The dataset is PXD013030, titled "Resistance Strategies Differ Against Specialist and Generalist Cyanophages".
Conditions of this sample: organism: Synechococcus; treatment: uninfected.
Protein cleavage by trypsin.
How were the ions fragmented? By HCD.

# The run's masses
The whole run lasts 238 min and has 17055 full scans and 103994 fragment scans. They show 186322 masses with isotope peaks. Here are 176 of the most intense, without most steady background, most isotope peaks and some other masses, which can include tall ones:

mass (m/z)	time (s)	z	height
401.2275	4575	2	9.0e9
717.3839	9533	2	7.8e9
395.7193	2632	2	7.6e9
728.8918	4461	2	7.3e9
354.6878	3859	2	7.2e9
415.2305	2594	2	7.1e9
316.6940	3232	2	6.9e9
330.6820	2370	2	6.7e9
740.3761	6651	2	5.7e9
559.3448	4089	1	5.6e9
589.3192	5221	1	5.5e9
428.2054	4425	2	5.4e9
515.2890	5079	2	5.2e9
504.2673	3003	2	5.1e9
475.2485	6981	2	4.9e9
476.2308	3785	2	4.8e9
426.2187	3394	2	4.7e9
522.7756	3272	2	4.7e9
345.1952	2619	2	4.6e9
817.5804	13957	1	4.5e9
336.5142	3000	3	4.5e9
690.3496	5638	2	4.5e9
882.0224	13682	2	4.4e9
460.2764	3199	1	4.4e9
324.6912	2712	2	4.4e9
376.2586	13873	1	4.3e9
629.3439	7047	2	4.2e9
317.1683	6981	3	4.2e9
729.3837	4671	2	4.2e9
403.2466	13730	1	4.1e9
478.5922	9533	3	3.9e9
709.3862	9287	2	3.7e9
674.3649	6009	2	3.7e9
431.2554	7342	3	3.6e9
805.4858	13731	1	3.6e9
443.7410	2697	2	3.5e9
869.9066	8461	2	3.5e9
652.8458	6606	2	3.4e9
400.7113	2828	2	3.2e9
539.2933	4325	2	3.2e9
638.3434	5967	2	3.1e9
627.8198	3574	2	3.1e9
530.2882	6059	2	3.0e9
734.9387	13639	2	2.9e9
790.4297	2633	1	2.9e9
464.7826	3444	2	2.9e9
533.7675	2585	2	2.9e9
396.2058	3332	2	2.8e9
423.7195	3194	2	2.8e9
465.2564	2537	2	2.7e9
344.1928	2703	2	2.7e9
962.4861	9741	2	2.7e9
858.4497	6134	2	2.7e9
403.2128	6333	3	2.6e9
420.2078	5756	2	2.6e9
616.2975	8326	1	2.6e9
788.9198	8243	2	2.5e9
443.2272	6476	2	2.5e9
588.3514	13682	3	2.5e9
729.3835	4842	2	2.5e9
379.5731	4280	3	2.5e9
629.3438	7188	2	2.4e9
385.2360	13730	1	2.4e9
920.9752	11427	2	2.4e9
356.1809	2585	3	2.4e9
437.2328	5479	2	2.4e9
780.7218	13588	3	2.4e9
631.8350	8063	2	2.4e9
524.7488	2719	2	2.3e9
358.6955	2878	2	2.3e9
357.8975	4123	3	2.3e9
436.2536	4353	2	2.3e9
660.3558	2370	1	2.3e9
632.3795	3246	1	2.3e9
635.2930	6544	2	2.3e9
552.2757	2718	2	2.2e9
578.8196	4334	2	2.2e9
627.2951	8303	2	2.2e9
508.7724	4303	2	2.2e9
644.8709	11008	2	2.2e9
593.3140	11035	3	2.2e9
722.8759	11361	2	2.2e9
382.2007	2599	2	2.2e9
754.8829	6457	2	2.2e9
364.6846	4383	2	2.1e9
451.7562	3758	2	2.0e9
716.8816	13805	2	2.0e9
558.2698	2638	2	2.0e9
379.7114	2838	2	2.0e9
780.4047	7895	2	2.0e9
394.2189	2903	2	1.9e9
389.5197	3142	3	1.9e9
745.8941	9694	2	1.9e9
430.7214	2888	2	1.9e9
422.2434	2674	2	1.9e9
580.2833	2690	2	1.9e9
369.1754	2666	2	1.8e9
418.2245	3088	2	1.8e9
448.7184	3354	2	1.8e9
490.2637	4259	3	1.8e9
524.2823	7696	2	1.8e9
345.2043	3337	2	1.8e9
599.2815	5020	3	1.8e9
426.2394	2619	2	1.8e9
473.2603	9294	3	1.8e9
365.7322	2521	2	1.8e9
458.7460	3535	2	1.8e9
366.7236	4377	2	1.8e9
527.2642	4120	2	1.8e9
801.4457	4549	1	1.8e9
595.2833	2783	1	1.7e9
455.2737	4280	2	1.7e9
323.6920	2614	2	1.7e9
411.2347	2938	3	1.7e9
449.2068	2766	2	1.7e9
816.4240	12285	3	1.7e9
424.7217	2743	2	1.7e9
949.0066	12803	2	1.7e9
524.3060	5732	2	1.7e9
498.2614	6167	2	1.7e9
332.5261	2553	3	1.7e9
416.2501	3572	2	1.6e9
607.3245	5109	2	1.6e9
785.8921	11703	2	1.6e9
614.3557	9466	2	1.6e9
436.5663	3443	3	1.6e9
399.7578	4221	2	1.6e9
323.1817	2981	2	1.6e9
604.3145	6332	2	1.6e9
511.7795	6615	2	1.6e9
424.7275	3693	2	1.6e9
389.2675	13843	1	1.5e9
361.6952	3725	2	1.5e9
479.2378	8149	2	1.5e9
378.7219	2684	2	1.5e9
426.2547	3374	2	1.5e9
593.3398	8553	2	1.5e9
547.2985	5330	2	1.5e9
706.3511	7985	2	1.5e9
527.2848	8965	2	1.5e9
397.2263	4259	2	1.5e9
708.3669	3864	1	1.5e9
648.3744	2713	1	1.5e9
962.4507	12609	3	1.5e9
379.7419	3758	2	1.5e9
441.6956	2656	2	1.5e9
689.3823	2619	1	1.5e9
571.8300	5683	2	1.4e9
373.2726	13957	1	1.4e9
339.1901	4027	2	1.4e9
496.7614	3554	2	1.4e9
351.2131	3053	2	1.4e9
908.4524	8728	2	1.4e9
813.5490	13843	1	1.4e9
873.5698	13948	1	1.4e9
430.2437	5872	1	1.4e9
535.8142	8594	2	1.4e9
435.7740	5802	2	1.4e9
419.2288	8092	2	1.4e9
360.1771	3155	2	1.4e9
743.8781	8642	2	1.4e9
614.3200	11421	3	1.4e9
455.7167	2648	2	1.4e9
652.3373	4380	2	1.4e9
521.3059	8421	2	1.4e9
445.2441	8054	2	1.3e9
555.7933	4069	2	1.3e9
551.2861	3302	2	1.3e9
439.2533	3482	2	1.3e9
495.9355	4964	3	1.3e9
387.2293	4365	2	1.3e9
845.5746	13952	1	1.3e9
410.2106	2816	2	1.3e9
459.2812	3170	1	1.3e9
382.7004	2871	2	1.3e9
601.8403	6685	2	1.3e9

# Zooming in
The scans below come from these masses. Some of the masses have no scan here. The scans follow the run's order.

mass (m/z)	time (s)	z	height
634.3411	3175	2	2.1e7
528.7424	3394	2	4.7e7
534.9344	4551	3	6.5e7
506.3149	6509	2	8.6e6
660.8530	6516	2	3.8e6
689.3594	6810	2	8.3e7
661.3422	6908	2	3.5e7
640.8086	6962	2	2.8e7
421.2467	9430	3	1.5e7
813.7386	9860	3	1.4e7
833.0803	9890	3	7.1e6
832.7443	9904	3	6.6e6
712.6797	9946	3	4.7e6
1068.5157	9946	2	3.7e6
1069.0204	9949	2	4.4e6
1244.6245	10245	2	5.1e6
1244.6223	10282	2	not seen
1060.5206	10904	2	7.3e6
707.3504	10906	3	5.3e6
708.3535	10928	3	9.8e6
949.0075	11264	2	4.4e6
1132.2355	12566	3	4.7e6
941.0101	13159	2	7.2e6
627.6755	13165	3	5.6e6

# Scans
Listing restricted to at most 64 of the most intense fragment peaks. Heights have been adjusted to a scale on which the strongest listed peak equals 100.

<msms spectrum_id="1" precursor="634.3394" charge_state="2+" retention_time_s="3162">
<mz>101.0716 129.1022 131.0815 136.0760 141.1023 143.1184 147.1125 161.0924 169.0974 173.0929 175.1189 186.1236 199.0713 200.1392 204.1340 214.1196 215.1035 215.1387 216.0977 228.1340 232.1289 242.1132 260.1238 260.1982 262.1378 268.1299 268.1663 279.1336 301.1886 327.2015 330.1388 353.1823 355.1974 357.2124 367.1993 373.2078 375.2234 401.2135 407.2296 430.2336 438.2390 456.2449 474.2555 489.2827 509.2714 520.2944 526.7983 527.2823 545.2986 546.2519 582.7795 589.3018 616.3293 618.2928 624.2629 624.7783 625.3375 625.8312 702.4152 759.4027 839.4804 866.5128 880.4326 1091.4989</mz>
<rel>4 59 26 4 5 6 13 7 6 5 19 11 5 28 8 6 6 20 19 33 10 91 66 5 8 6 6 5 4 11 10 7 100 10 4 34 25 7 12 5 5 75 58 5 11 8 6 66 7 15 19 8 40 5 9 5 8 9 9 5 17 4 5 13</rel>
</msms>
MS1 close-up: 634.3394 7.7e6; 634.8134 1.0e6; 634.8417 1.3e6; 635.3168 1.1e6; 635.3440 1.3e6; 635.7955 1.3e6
Candidates:
1. TNNVHTNVQLK	90%
Annotated peaks: 147.1125 y1, 260.1982 y2, 301.1886 y5^2, 702.4152 y6, 839.4804 y7, 526.7983 y9^2, 216.0977 b2, 330.1388 b3, 880.4326 b8, 129.1022 y1-H2O, 199.0713 b2-NH3, 625.3375 prec-H2O^2, 625.8312 prec-NH3^2, 101.0716 Q immonium

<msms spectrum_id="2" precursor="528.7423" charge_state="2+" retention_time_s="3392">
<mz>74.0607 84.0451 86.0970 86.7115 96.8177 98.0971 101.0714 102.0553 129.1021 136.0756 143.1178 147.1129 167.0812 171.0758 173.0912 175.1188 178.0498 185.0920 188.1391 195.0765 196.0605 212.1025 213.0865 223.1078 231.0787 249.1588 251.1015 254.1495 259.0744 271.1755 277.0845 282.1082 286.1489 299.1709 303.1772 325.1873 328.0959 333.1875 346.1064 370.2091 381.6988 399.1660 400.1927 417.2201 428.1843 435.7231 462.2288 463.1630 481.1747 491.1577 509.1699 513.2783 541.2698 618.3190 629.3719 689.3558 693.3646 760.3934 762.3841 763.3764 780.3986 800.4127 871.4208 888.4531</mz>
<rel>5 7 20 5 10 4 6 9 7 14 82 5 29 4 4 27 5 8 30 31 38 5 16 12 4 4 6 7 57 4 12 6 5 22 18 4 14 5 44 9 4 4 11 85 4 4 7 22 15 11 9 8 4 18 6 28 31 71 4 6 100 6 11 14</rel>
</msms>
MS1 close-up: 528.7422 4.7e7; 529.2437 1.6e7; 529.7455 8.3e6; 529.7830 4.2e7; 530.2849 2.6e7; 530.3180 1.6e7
Candidates:
1. EM[+15.9949]SYINQR	99%
Annotated peaks: 175.1188 y1, 303.1772 y2, 417.2201 y3, 693.3646 y5, 780.3986 y6, 277.0845 b2, 286.1489 y2-NH3, 400.1927 y3-NH3, 513.2783 y4-NH3, 762.3841 y6-H2O, 763.3764 y6-NH3, 381.6988 y6-H2O^2, 213.0865 b2-CH4SO, 259.0744 b2-H2O, 346.1064 b3-H2O, 509.1699 b4-H2O, 102.0553 a1, 223.1078 internal SY-CO, 251.1015 internal SY, 84.0451 E-H2O immonium, 86.0970 L/I immonium, 101.0714 Q immonium, 136.0756 Y immonium

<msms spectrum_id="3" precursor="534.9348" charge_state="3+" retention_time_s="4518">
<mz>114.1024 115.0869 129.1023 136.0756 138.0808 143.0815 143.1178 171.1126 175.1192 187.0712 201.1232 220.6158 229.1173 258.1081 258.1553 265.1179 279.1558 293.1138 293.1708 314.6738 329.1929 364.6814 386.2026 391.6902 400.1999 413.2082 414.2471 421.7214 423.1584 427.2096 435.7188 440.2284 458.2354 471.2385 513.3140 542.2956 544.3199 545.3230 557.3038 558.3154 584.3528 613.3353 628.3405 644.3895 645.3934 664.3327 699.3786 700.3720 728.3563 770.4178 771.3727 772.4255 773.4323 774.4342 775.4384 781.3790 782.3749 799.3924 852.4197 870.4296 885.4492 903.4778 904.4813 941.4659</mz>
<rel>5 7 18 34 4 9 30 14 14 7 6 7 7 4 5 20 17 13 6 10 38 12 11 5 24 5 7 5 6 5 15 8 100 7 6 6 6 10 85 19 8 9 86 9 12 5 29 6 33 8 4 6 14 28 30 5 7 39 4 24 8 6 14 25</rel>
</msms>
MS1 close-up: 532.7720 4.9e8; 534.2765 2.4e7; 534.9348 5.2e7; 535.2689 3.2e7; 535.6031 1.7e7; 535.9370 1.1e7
Candidates: unknown

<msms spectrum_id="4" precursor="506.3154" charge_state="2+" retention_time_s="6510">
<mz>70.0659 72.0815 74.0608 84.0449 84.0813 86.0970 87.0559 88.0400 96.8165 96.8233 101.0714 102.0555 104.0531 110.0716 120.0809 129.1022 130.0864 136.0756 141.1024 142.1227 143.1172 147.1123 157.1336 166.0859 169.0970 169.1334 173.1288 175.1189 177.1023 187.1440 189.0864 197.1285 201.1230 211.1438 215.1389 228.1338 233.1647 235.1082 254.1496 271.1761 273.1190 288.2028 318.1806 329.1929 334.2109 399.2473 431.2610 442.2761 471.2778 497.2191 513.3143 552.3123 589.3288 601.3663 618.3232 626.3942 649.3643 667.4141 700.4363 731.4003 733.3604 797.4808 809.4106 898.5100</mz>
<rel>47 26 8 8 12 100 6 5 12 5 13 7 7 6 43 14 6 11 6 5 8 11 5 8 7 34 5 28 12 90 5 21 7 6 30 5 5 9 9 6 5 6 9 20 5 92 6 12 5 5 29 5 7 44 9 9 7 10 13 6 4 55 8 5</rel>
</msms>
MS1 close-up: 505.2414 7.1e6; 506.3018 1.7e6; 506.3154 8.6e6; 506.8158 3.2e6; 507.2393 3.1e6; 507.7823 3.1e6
Candidates:
1. TLPVGLGVQK	98%
Annotated peaks: 147.1123 y1, 431.2610 y4, 601.3663 y6, 700.4363 y7, 797.4808 y8, 399.2473 y8^2, 215.1389 b2, 129.1022 y1-H2O, 130.0864 y1-NH3, 197.1285 b2-H2O, 74.0608 a1, 187.1440 a2, 211.1438 internal LP, 228.1338 internal VQ, 254.1496 internal PVG, 70.0659 P immonium, 72.0815 V immonium, 84.0449 Q-NH3 immonium, 84.0813 K-NH3 immonium, 86.0970 L/I immonium, 101.0714 Q immonium
Further peaks fit a co-eluting peptide: LTGNLALPGR, charge 2, m/z 506.30; its peaks: 175.1189 y1, 329.1929 y3, 442.2761 y4, 513.3143 y5, 626.3942 y6, 898.5100 y9

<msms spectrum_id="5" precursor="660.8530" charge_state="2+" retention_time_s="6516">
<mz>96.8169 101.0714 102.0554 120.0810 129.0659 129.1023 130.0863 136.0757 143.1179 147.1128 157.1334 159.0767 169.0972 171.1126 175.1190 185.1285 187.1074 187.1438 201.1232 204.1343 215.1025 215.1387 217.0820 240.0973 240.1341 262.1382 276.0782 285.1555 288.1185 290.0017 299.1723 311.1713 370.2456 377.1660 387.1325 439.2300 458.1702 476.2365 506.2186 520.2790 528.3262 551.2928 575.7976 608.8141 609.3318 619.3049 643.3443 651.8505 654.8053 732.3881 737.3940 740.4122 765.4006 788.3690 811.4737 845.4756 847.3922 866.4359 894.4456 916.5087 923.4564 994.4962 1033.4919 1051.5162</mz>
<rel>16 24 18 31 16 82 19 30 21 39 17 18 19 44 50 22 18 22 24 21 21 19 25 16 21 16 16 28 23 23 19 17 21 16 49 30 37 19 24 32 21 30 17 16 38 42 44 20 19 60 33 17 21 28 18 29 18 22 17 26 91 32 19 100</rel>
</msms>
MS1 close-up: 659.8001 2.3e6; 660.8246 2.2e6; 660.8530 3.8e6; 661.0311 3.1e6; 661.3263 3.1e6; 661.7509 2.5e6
Candidates:
1. LGVGAGEQGLTYR	90%
Annotated peaks: 175.1190 y1, 439.2300 y3, 609.3318 y5, 737.3940 y6, 866.4359 y7, 923.4564 y8, 994.4962 y9, 1051.5162 y10, 575.7976 y11^2, 171.1126 b2, 143.1179 a2, 285.1555 internal GVGA, 299.1723 internal QGL, 101.0714 Q immonium, 102.0554 E immonium, 136.0757 Y immonium

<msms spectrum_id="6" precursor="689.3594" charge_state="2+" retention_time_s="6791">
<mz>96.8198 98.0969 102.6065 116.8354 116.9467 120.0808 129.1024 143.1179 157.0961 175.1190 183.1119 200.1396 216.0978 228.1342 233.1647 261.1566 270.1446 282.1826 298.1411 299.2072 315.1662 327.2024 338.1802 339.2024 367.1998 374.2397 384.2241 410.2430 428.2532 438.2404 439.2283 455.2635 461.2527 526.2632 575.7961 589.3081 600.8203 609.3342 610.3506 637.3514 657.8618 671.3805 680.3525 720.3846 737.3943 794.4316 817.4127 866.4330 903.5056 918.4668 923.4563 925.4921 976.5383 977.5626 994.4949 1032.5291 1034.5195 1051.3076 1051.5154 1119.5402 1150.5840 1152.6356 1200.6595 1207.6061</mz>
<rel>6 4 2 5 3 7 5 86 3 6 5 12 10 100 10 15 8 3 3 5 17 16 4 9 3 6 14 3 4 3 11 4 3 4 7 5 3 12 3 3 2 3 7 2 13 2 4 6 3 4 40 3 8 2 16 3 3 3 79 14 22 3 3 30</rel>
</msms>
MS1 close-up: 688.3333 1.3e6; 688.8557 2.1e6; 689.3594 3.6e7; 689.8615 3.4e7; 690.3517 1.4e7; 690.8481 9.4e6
Compared with scan 5, the neutral mass is about 57.01 Da heavier. The peaks in common include that scan's y3, y5, y6, y7, y8, y9, y10 and y11^2.
Candidates:
1. [+57.0215]-LGVGAGEQGLTYR	85%
Annotated peaks: 175.1190 y1, 338.1802 y2, 439.2283 y3, 609.3342 y5, 737.3943 y6, 866.4330 y7, 923.4563 y8, 994.4949 y9, 1051.5154 y10, 526.2632 y10^2, 1150.5840 y11, 575.7961 y11^2, 1207.6061 y12, 228.1342 b2, 327.2024 b3, 384.2241 b4, 455.2635 b5, 143.1179 a1, 200.1396 a2, 299.2072 a3, 680.3525 prec-H2O^2, 129.1024 internal GV-CO, 157.0961 internal GV

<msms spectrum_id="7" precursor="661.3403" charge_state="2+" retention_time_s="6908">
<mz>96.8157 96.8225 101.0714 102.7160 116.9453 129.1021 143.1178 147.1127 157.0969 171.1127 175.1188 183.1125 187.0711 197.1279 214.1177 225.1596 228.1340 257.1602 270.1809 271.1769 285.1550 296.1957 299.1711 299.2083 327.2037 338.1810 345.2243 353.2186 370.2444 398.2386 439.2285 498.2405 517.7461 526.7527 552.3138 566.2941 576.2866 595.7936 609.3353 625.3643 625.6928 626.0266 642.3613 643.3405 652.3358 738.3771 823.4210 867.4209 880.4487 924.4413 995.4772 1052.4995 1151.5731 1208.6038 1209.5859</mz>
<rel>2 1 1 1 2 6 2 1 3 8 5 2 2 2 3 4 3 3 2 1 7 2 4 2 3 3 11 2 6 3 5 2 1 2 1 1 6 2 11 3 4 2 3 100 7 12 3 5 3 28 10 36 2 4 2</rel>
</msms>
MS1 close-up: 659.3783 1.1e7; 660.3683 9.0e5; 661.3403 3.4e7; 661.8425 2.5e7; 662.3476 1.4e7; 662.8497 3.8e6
Against scan 5, this peptide measures about 0.97 Da heavier. Recurring here: scan 5's b2, y1, y3 and y5. Moved by the same mass: scan 5's y6 to 738.3771, y7 to 867.4209, y8 to 924.4413, y9 to 995.4772, y10 to 1052.4995.
Candidates:
1. LGVGAGEQ[+0.9840]GLTYR	99%
Annotated peaks: 175.1188 y1, 338.1810 y2, 439.2285 y3, 552.3138 y4, 609.3353 y5, 738.3771 y6, 867.4209 y7, 924.4413 y8, 995.4772 y9, 498.2405 y9^2, 1052.4995 y10, 526.7527 y10^2, 1151.5731 y11, 576.2866 y11^2, 171.1127 b2, 270.1809 b3, 327.2037 b4, 398.2386 b5, 517.7461 y10-H2O^2, 595.7936 y12-H2O^2, 566.2941 b7-H2O, 143.1178 a2, 299.2083 a4, 370.2444 a5, 652.3358 prec-H2O^2, 129.1021 internal GV-CO, 157.0969 internal GV, 187.0711 internal GE, 214.1177 internal GVG, 228.1340 internal VGA, 285.1550 internal GVGA

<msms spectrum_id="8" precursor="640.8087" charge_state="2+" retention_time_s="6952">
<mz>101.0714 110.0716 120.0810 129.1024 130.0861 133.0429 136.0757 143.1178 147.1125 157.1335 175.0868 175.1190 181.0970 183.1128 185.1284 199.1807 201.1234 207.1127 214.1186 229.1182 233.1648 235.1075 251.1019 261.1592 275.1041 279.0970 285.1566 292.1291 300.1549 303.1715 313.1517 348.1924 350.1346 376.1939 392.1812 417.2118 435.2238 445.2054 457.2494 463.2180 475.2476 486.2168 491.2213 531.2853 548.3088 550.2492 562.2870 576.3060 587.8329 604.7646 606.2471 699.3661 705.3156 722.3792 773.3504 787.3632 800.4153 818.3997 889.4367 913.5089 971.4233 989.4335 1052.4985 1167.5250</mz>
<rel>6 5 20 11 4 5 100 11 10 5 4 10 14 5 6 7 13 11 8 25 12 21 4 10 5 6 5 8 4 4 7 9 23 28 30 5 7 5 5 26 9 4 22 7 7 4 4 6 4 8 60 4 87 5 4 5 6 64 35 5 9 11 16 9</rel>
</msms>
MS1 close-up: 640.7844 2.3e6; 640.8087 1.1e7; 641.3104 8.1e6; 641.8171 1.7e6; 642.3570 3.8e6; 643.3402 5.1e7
Candidates:
1. LDYALVDDGSGR	99%
Annotated peaks: 175.1190 y1, 376.1939 y4, 491.2213 y5, 606.2471 y6, 705.3156 y7, 818.3997 y8, 889.4367 y9, 1052.4985 y10, 1167.5250 y11, 229.1182 b2, 392.1812 b3, 463.2180 b4, 576.3060 b5, 445.2054 b4-H2O, 201.1234 a2, 435.2238 a4, 548.3088 a5, 157.1335 internal AL-CO, 185.1284 internal AL, 207.1127 internal YA-CO, 235.1075 internal YA, 251.1019 internal DY-CO, 279.0970 internal DY, 348.1924 internal YAL, 350.1346 internal DYA, 136.0757 Y immonium

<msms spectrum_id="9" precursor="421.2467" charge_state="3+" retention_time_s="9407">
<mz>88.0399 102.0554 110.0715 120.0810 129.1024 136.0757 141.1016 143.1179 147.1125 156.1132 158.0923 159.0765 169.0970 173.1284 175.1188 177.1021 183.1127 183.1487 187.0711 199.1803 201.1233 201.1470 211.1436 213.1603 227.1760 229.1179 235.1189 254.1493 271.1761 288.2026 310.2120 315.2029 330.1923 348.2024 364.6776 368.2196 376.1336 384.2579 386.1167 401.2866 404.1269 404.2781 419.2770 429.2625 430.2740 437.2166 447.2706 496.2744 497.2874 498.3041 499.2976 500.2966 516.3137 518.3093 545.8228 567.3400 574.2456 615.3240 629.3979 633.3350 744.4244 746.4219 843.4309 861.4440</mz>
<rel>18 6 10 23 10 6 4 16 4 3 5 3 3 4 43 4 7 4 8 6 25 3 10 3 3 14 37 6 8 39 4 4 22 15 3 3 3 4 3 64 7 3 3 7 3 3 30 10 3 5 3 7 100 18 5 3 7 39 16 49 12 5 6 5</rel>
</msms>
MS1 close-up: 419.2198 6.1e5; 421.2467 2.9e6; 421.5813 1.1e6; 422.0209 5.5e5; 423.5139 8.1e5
Candidates:
1. HPLVADLDLIR	99%
Annotated peaks: 175.1188 y1, 288.2026 y2, 401.2866 y3, 201.1470 y3^2, 516.3137 y4, 629.3979 y5, 315.2029 y5^2, 744.4244 y6, 235.1189 b2, 348.2024 b3, 447.2706 b4, 518.3093 b5, 633.3350 b6, 746.4219 b7, 861.4440 b8, 158.0923 y1-NH3, 271.1761 y2-NH3, 384.2579 y3-NH3, 498.3041 y4-H2O, 330.1923 b3-H2O, 429.2625 b4-H2O, 500.2966 b5-H2O, 615.3240 b6-H2O, 843.4309 b8-H2O, 419.2770 a4, 159.0765 internal AD-CO, 183.1487 internal PL-CO, 187.0711 internal AD, 199.1803 internal LI-CO, 201.1233 internal DL-CO, 211.1436 internal PL, 213.1603 internal LV, 227.1760 internal LI, 229.1179 internal DL, 310.2120 internal PLV, 496.2744 internal PLVAD, 88.0399 D immonium, 110.0715 H immonium

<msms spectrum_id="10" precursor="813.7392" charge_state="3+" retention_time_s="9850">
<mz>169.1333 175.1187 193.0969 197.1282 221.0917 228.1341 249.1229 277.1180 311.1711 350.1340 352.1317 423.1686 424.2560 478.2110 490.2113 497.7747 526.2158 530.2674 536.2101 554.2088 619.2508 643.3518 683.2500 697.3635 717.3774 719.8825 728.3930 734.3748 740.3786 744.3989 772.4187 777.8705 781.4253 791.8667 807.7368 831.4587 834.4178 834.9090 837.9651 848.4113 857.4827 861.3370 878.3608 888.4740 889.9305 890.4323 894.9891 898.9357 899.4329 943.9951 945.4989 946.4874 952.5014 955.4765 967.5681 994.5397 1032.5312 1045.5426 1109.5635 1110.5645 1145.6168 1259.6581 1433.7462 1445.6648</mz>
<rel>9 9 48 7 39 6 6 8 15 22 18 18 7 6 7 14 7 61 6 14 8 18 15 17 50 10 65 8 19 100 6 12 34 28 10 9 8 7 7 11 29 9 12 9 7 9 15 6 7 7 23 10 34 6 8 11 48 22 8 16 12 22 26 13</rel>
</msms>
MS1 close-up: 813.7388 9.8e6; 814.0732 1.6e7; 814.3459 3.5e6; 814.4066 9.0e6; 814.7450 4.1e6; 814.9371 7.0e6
Candidates:
1. GYEWDNIKPQVDHITLPSGNR	99%
Annotated peaks: 175.1187 y1, 530.2674 y5, 643.3518 y6, 744.3989 y7, 857.4827 y8, 994.5397 y9, 497.7747 y9^2, 1109.5635 y10, 1433.7462 y13, 717.3774 y13^2, 781.4253 y14^2, 837.9651 y15^2, 894.9891 y16^2, 952.5014 y17^2, 1045.5426 y18^2, 697.3635 y18^3, 740.3786 y19^3, 221.0917 b2, 350.1340 b3, 536.2101 b4, 878.3608 b7, 1445.6648 b12, 791.8667 b13^2, 848.4113 b14^2, 898.9357 b15^2, 955.4765 b16^2, 772.4187 y14-H2O^2, 943.9951 y17-NH3^2, 861.3370 b7-NH3, 889.9305 b15-H2O^2, 193.0969 a2, 807.7368 prec-H2O^3, 228.1341 internal NI, 890.4323 b15-H2O^2 isotope, 899.4329 b15^2 isotope
Further peaks fit a co-eluting peptide: TAPVNLSGGSLEDVIR, charge 2, m/z 814.44; its peaks: 831.4587 y7, 888.4740 y8, 945.4989 y9, 1032.5312 y10, 1145.6168 y11, 1259.6581 y12

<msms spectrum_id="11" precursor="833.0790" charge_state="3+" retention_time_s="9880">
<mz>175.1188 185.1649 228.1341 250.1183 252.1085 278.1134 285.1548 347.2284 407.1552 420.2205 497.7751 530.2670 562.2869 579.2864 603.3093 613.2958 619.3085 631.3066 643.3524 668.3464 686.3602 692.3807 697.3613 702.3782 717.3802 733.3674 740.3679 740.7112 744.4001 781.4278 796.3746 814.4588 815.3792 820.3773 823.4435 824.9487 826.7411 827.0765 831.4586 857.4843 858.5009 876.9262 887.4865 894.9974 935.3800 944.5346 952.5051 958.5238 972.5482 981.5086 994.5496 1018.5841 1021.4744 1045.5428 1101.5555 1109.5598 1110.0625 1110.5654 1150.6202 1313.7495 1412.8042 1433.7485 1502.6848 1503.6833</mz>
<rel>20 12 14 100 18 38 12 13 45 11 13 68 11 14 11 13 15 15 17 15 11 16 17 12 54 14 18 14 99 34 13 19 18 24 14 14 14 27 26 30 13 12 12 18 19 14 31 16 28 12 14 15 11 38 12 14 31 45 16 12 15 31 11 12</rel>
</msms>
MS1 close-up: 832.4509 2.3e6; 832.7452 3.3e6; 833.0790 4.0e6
Candidates: unidentified

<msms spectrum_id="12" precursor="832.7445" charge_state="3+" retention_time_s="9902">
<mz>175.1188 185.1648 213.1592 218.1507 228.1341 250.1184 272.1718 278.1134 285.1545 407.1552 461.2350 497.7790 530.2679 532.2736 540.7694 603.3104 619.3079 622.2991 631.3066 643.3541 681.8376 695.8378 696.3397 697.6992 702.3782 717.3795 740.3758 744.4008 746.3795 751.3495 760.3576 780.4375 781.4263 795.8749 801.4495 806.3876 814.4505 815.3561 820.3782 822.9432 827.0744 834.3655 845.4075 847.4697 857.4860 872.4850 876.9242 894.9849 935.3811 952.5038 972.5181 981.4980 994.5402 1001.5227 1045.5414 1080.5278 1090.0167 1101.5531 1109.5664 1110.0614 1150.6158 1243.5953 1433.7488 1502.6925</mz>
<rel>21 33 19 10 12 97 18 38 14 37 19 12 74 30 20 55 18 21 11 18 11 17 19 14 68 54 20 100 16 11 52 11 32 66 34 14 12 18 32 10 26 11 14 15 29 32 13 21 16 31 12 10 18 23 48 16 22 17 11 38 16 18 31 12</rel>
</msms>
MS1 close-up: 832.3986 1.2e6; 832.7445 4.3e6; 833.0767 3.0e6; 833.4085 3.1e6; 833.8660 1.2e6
Against scan 10, this peptide measures about 57.02 Da heavier. Recurring here: that scan's y10, y13, y13^2, y14^2, y16^2, y17^2, y18^2 and y19^3. Shifted by that mass, divided by the ion's charge: scan 10's b2 to 278.1134, b3 to 407.1552, b7 to 935.3811, b12 to 1502.6925, b13^2 to 820.3782.
Candidates:
1. [+57.0215]-GYEWDNIKPQVDHITLPSGNR	65%
Annotated peaks: 175.1188 y1, 530.2679 y5, 643.3541 y6, 744.4008 y7, 857.4860 y8, 994.5402 y9, 497.7790 y9^2, 1109.5664 y10, 1433.7488 y13, 717.3795 y13^2, 781.4263 y14^2, 894.9849 y16^2, 952.5038 y17^2, 1045.5414 y18^2, 1110.0614 y19^2, 740.3758 y19^3, 278.1134 b2, 407.1552 b3, 935.3811 b7, 1502.6925 b12, 820.3782 b13^2, 876.9242 b14^2, 1101.5531 y19-NH3^2, 250.1184 a2, 827.0744 prec-NH3^3, 228.1341 internal NI

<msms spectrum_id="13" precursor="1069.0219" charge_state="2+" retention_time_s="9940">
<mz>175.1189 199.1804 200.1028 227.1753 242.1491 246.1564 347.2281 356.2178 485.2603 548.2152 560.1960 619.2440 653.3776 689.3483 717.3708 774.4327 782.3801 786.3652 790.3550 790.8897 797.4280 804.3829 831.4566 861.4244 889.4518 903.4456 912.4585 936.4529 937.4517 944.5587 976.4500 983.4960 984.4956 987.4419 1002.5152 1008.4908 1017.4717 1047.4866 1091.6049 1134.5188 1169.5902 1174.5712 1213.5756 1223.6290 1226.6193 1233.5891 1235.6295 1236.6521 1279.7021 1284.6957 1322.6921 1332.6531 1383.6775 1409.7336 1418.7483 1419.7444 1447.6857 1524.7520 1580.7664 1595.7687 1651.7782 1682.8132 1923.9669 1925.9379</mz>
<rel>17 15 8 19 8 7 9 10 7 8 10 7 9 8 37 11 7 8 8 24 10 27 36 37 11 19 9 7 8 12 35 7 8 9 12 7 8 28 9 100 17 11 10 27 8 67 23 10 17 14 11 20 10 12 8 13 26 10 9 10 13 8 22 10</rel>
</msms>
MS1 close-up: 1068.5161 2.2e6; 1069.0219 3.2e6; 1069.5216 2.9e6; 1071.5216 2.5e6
Candidates:
1. LLEEGFDVVSADGSPNM[+15.9949]LAR via the M+1 peak	95%
Annotated peaks: 175.1189 y1, 246.1564 y2, 717.3708 y6, 861.4244 y8, 976.4500 y9, 1047.4866 y10, 1134.5188 y11, 1233.5891 y12, 1447.6857 y14, 1651.7782 y16, 227.1753 b2, 356.2178 b3, 485.2603 b4, 689.3483 b6, 804.3829 b7, 903.4456 b8, 1002.5152 b9, 653.3776 y6-CH4SO, 797.4280 y8-CH4SO, 912.4585 y9-CH4SO, 983.4960 y10-CH4SO, 1169.5902 y12-CH4SO, 1383.6775 y14-CH4SO, 786.3652 b7-H2O, 984.4956 b9-H2O, 199.1804 a2

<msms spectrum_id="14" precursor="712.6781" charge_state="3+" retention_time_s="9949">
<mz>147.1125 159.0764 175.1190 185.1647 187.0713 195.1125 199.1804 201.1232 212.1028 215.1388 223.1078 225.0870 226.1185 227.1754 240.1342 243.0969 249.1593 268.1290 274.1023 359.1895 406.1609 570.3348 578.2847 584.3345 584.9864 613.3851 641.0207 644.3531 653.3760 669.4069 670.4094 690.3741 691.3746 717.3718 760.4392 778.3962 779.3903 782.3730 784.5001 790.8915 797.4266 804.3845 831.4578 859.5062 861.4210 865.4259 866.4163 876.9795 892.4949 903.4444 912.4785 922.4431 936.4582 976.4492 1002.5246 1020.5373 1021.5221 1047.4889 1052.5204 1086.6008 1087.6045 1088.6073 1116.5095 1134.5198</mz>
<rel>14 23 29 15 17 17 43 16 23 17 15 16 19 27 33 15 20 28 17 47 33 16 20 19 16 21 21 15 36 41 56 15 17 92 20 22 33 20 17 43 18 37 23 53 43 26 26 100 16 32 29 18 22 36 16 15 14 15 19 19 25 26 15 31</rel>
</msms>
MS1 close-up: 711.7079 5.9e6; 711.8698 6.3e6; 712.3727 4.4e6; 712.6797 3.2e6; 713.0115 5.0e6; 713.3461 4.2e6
Candidates:
1. LLEEGFDVVSADGSPNM[+15.9949]LAR	90%
Annotated peaks: 175.1190 y1, 717.3718 y6, 359.1895 y6^2, 861.4210 y8, 976.4492 y9, 1047.4889 y10, 1134.5198 y11, 227.1754 b2, 804.3845 b7, 903.4444 b8, 653.3760 y6-CH4SO, 797.4266 y8-CH4SO, 1116.5095 y11-H2O, 199.1804 a2, 274.1023 internal SAD

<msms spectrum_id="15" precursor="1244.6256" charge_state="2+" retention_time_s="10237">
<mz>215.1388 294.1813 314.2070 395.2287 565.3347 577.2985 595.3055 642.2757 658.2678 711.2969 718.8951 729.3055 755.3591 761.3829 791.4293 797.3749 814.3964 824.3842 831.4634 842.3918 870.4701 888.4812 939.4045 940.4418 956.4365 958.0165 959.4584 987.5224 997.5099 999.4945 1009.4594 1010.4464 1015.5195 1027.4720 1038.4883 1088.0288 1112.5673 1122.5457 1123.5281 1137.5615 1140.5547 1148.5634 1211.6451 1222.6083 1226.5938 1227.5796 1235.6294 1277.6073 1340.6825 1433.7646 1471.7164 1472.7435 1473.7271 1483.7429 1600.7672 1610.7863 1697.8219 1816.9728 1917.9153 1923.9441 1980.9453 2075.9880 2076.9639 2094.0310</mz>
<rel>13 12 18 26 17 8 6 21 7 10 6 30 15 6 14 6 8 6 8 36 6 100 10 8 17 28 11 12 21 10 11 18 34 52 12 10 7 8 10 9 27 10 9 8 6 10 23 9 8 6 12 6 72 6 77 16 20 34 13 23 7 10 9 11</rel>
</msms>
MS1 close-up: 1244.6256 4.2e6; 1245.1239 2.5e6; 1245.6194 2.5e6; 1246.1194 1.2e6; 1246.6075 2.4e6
Candidates:
1. TLVVSAGYSHPVEMEPPEGITFK	99%
Annotated peaks: 294.1813 y2, 395.2287 y3, 565.3347 y5, 888.4812 y8, 1148.5634 y10, 1277.6073 y11, 1473.7271 y13, 1610.7863 y14, 1917.9153 y17, 959.4584 y17^2, 2075.9880 y19, 1038.4883 y19^2, 1088.0288 y20^2, 1137.5615 y21^2, 215.1388 b2, 314.2070 b3, 791.4293 b8, 1015.5195 b10, 1112.5673 b11, 1211.6451 b12, 1340.6825 b13, 1471.7164 b14, 1600.7672 b15, 1697.8219 b16, 1980.9453 b19, 2094.0310 b20, 870.4701 y8-H2O, 997.5099 b10-H2O, 987.5224 a10, 1235.6294 prec-H2O^2, 595.3055 internal PPEGIT

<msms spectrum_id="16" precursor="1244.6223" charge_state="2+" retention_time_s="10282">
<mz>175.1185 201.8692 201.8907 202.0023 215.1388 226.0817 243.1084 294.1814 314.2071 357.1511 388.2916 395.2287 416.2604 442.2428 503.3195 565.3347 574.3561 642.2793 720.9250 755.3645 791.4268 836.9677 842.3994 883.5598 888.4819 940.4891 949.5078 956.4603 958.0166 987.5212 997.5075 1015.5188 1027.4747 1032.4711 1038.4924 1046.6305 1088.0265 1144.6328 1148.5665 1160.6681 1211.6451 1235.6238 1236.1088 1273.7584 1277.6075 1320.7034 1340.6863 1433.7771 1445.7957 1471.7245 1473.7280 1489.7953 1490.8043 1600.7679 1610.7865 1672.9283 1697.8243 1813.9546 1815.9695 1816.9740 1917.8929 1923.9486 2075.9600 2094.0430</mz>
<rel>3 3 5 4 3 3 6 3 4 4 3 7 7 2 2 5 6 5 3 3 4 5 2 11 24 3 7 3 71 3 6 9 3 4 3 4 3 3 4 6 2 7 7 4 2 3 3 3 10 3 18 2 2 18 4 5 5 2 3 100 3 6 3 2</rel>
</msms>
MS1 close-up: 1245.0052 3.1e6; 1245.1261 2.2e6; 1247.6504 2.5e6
The same precursor as scan 15. The peaks in common include that scan's y10, y11, y13, y14, y17, y19, y19^2 and y20^2.
Candidates:
1. TLVVSAGYSHPVEMEPPEGITFK	99%
Annotated peaks: 294.1814 y2, 395.2287 y3, 565.3347 y5, 888.4819 y8, 1148.5665 y10, 1277.6075 y11, 1473.7280 y13, 1610.7865 y14, 1917.8929 y17, 2075.9600 y19, 1038.4924 y19^2, 1088.0265 y20^2, 215.1388 b2, 314.2071 b3, 791.4268 b8, 1015.5188 b10, 1211.6451 b12, 1340.6863 b13, 1471.7245 b14, 1600.7679 b15, 1697.8243 b16, 997.5075 b10-H2O, 987.5212 a10, 1235.6238 prec-H2O^2, 1236.1088 prec-NH3^2

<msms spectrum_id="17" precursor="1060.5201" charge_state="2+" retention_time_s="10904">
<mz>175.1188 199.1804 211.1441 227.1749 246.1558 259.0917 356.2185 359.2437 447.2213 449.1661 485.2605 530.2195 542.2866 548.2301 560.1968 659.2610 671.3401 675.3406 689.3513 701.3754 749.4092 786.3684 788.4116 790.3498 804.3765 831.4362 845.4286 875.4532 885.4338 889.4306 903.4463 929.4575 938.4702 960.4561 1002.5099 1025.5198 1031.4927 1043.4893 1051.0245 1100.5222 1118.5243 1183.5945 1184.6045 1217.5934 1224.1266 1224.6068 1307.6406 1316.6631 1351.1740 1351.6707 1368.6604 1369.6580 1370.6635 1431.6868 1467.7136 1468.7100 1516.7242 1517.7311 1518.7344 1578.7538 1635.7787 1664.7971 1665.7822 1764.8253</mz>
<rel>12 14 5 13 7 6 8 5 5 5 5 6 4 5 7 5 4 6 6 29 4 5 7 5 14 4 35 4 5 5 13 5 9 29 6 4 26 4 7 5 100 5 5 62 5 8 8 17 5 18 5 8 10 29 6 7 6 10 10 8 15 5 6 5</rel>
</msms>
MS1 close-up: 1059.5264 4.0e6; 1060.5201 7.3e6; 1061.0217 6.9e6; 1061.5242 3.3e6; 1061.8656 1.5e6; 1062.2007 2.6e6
Compared with scan 14, the neutral mass is about 15.99 Da lighter. Recurring here: scan 14's b2, b7, b8 and y1. Shifted by that mass: that scan's y6 to 701.3754, y8 to 845.4286, y9 to 960.4561, y10 to 1031.4927, y11 to 1118.5243.
Candidates:
1. LLEEGFDVVSADGSPNMLAR	99%
Annotated peaks: 175.1188 y1, 246.1558 y2, 359.2437 y3, 701.3754 y6, 788.4116 y7, 845.4286 y8, 960.4561 y9, 1031.4927 y10, 1118.5243 y11, 1217.5934 y12, 1316.6631 y13, 1431.6868 y14, 1578.7538 y15, 1635.7787 y16, 1764.8253 y17, 227.1749 b2, 356.2185 b3, 485.2605 b4, 542.2866 b5, 689.3513 b6, 804.3765 b7, 903.4463 b8, 1002.5099 b9, 1516.7242 b15, 1100.5222 y11-H2O, 671.3401 b6-H2O, 786.3684 b7-H2O, 885.4338 b8-H2O, 199.1804 a2, 875.4532 a8, 259.0917 internal EE, 449.1661 internal EGFD, 1517.7311 b15 isotope, 1518.7344 b15 2nd isotope

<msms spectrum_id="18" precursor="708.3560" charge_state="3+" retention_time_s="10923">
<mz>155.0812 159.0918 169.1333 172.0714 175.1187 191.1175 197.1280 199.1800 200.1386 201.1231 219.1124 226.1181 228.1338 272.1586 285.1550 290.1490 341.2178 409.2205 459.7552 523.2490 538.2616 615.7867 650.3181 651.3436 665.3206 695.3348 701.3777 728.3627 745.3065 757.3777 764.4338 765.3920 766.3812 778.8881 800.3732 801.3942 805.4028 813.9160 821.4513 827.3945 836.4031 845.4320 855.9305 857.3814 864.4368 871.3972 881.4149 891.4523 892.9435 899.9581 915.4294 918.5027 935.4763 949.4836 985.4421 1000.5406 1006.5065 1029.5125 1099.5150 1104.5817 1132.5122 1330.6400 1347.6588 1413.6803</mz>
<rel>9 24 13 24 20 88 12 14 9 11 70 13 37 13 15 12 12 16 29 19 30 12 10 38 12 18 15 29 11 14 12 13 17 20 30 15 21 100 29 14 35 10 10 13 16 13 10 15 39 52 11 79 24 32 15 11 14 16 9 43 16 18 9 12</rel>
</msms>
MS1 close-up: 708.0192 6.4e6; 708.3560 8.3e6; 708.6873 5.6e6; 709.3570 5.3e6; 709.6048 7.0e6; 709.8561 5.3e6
Candidates:
1. LLEEGFDVVSADGSPNMLAR via the M+3 peak	50%
Annotated peaks: 175.1187 y1, 701.3777 y6, 845.4320 y8, 650.3181 y13-NH3^2, 1413.6803 y14-H2O, 199.1800 a2

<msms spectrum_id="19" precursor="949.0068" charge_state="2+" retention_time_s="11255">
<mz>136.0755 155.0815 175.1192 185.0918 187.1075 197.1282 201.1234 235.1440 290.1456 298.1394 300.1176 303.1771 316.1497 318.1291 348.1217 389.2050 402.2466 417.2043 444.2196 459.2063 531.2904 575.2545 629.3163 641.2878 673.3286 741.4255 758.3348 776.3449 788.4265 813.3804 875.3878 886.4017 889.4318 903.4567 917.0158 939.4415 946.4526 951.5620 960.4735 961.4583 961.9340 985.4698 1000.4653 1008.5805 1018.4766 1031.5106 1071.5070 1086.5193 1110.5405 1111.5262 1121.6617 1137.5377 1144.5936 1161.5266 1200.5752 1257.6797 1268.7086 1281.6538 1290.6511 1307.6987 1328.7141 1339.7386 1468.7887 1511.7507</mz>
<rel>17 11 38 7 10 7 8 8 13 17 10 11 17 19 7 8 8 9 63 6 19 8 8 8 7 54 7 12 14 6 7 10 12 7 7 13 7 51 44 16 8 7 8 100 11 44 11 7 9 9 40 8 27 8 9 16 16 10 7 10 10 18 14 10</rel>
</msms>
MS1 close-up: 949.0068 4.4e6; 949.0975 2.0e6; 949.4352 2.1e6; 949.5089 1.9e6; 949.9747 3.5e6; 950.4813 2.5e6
Candidates:
1. VSEIEAM[+15.9949]LGPLPLEVQR	99%
Annotated peaks: 175.1192 y1, 303.1771 y2, 402.2466 y3, 531.2904 y4, 741.4255 y6, 951.5620 y8, 1008.5805 y9, 1121.6617 y10, 1268.7086 y11, 1339.7386 y12, 1468.7887 y13, 187.1075 b2, 316.1497 b3, 629.3163 b6, 776.3449 b7, 889.4318 b8, 946.4526 b9, 298.1394 b3-H2O, 758.3348 b7-H2O, 155.0815 internal GP, 348.1217 internal EAM[+15.9949], 459.2063 internal SEIE

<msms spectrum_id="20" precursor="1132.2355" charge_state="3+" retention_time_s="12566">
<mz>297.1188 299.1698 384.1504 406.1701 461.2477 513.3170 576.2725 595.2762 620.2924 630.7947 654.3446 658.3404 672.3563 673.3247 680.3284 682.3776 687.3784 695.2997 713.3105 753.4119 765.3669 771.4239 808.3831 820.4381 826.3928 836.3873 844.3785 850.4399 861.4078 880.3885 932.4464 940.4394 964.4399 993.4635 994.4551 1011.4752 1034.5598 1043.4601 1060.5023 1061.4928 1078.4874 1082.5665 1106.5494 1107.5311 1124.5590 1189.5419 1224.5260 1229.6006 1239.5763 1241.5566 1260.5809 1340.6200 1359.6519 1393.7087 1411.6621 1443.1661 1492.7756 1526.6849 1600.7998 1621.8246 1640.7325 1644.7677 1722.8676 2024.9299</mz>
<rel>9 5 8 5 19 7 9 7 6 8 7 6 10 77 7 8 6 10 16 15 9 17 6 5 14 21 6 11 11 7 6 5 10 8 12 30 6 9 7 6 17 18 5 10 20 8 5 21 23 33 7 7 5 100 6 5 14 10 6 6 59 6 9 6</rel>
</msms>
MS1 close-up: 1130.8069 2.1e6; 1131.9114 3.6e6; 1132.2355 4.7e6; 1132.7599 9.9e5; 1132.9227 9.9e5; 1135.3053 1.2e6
Candidates:
1. LAGNYDQVAQEAVDAVYNQYPNGATGRQPRK via the M+1 peak	40%
2. LAGNYDQVAQEAVDAVYNQYPN[+0.9840]GATGRQPRK	15%
Annotated peaks, taking the likeliest candidate: 861.4078 b8, 932.4464 b9, 1060.5023 b10, 1189.5419 b11, 1260.5809 b12, 1359.6519 b13, 1644.7677 b16, 844.3785 b8-NH3

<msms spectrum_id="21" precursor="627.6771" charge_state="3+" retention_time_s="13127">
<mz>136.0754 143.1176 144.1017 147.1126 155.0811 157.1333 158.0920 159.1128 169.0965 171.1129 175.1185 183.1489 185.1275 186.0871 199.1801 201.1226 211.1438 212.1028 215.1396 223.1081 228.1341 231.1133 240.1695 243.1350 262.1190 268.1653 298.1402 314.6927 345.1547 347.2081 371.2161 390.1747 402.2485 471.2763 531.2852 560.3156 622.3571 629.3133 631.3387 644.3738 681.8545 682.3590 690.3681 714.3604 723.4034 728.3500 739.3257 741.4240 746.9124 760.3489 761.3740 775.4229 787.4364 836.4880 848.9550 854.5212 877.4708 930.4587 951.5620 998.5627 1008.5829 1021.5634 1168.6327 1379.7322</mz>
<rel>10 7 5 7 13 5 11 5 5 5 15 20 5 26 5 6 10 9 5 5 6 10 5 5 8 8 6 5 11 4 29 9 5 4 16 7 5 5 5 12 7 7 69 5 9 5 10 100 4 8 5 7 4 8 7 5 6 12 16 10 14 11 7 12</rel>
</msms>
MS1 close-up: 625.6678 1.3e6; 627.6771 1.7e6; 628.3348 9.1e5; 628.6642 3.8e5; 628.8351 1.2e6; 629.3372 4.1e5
Compared with scan 19, the neutral mass is about 15.99 Da lighter. Recurring here: that scan's b6, y1, y3, y4, y6, y8 and y9. Shifted by that mass: that scan's b7 to 760.3489, b9 to 930.4587.
Candidates:
1. VSEIEAMLGPLPLEVQR	99%
Annotated peaks: 175.1185 y1, 402.2485 y3, 531.2852 y4, 644.3738 y5, 741.4240 y6, 371.2161 y6^2, 951.5620 y8, 1008.5829 y9, 629.3133 b6, 760.3489 b7, 930.4587 b9, 158.0920 y1-NH3, 169.0965 b2-H2O, 298.1402 b3-H2O, 159.1128 a2, 143.1176 internal LG-CO, 155.0811 internal GP, 171.1129 internal LG, 183.1489 internal PL-CO, 211.1438 internal PL, 215.1396 internal EI-CO, 228.1341 internal VQ, 243.1350 internal EI, 268.1653 internal LGP

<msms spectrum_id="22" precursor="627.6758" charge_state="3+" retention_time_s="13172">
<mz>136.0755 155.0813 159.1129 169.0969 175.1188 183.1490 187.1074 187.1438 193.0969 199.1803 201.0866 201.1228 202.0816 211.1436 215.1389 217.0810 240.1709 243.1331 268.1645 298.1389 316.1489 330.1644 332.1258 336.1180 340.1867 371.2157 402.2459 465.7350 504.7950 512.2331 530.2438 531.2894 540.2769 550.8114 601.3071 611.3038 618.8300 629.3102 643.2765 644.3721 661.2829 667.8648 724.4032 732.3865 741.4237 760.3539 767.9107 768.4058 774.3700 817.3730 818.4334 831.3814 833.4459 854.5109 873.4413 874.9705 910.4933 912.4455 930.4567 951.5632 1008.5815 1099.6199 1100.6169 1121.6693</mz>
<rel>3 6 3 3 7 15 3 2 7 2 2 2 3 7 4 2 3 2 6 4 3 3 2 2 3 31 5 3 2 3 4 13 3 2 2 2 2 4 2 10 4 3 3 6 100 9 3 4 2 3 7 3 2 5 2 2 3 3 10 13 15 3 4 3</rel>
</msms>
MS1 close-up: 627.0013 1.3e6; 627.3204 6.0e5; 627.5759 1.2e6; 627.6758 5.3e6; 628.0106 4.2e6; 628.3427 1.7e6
Same precursor as scan 21. Shared peaks include that scan's y1, y3, y4, y5, y6, y6^2, y8 and y9.
Candidates:
1. VSEIEAMLGPLPLEVQR	99%
Annotated peaks: 175.1188 y1, 402.2459 y3, 531.2894 y4, 644.3721 y5, 741.4237 y6, 371.2157 y6^2, 854.5109 y7, 951.5632 y8, 1008.5815 y9, 504.7950 y9^2, 1121.6693 y10, 187.1074 b2, 316.1489 b3, 629.3102 b6, 760.3539 b7, 873.4413 b8, 930.4567 b9, 724.4032 y6-NH3, 169.0969 b2-H2O, 298.1389 b3-H2O, 611.3038 b6-H2O, 912.4455 b9-H2O, 159.1129 a2, 155.0813 internal GP, 183.1490 internal PL-CO, 201.0866 internal EA, 211.1436 internal PL, 215.1389 internal EI-CO, 217.0810 internal SE, 243.1331 internal EI, 268.1645 internal LGP, 330.1644 internal SEI, 332.1258 internal EAM, 340.1867 internal PLE

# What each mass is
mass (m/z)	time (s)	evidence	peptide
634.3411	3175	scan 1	TNNVHTNVQLK
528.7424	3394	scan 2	EM[+15.9949]SYINQR
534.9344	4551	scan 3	unknown
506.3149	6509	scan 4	TLPVGLGVQK
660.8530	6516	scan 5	LGVGAGEQGLTYR
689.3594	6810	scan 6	[+57.0215]-LGVGAGEQGLTYR
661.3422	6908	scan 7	LGVGAGEQ[+0.9840]GLTYR
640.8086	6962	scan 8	LDYALVDDGSGR
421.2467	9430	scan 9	HPLVADLDLIR
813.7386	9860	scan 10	GYEWDNIKPQVDHITLPSGNR
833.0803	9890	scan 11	unknown
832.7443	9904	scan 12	[+57.0215]-GYEWDNIKPQVDHITLPSGNR (uncertain)
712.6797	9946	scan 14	LLEEGFDVVSADGSPNM[+15.9949]LAR
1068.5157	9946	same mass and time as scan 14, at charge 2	LLEEGFDVVSADGSPNM[+15.9949]LAR
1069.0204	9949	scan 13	LLEEGFDVVSADGSPNM[+15.9949]LAR via the M+1 peak
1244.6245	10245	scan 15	TLVVSAGYSHPVEMEPPEGITFK
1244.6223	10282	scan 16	TLVVSAGYSHPVEMEPPEGITFK
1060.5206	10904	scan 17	LLEEGFDVVSADGSPNMLAR
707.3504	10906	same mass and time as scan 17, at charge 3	LLEEGFDVVSADGSPNMLAR
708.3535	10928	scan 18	LLEEGFDVVSADGSPNMLAR via the M+3 peak (only a guess)
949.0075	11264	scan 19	VSEIEAM[+15.9949]LGPLPLEVQR
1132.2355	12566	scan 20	LAGNYDQVAQEAVDAVYNQYPNGATGRQPRK via the M+1 peak (only a guess)
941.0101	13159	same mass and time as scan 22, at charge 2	VSEIEAMLGPLPLEVQR
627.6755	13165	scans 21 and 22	VSEIEAMLGPLPLEVQR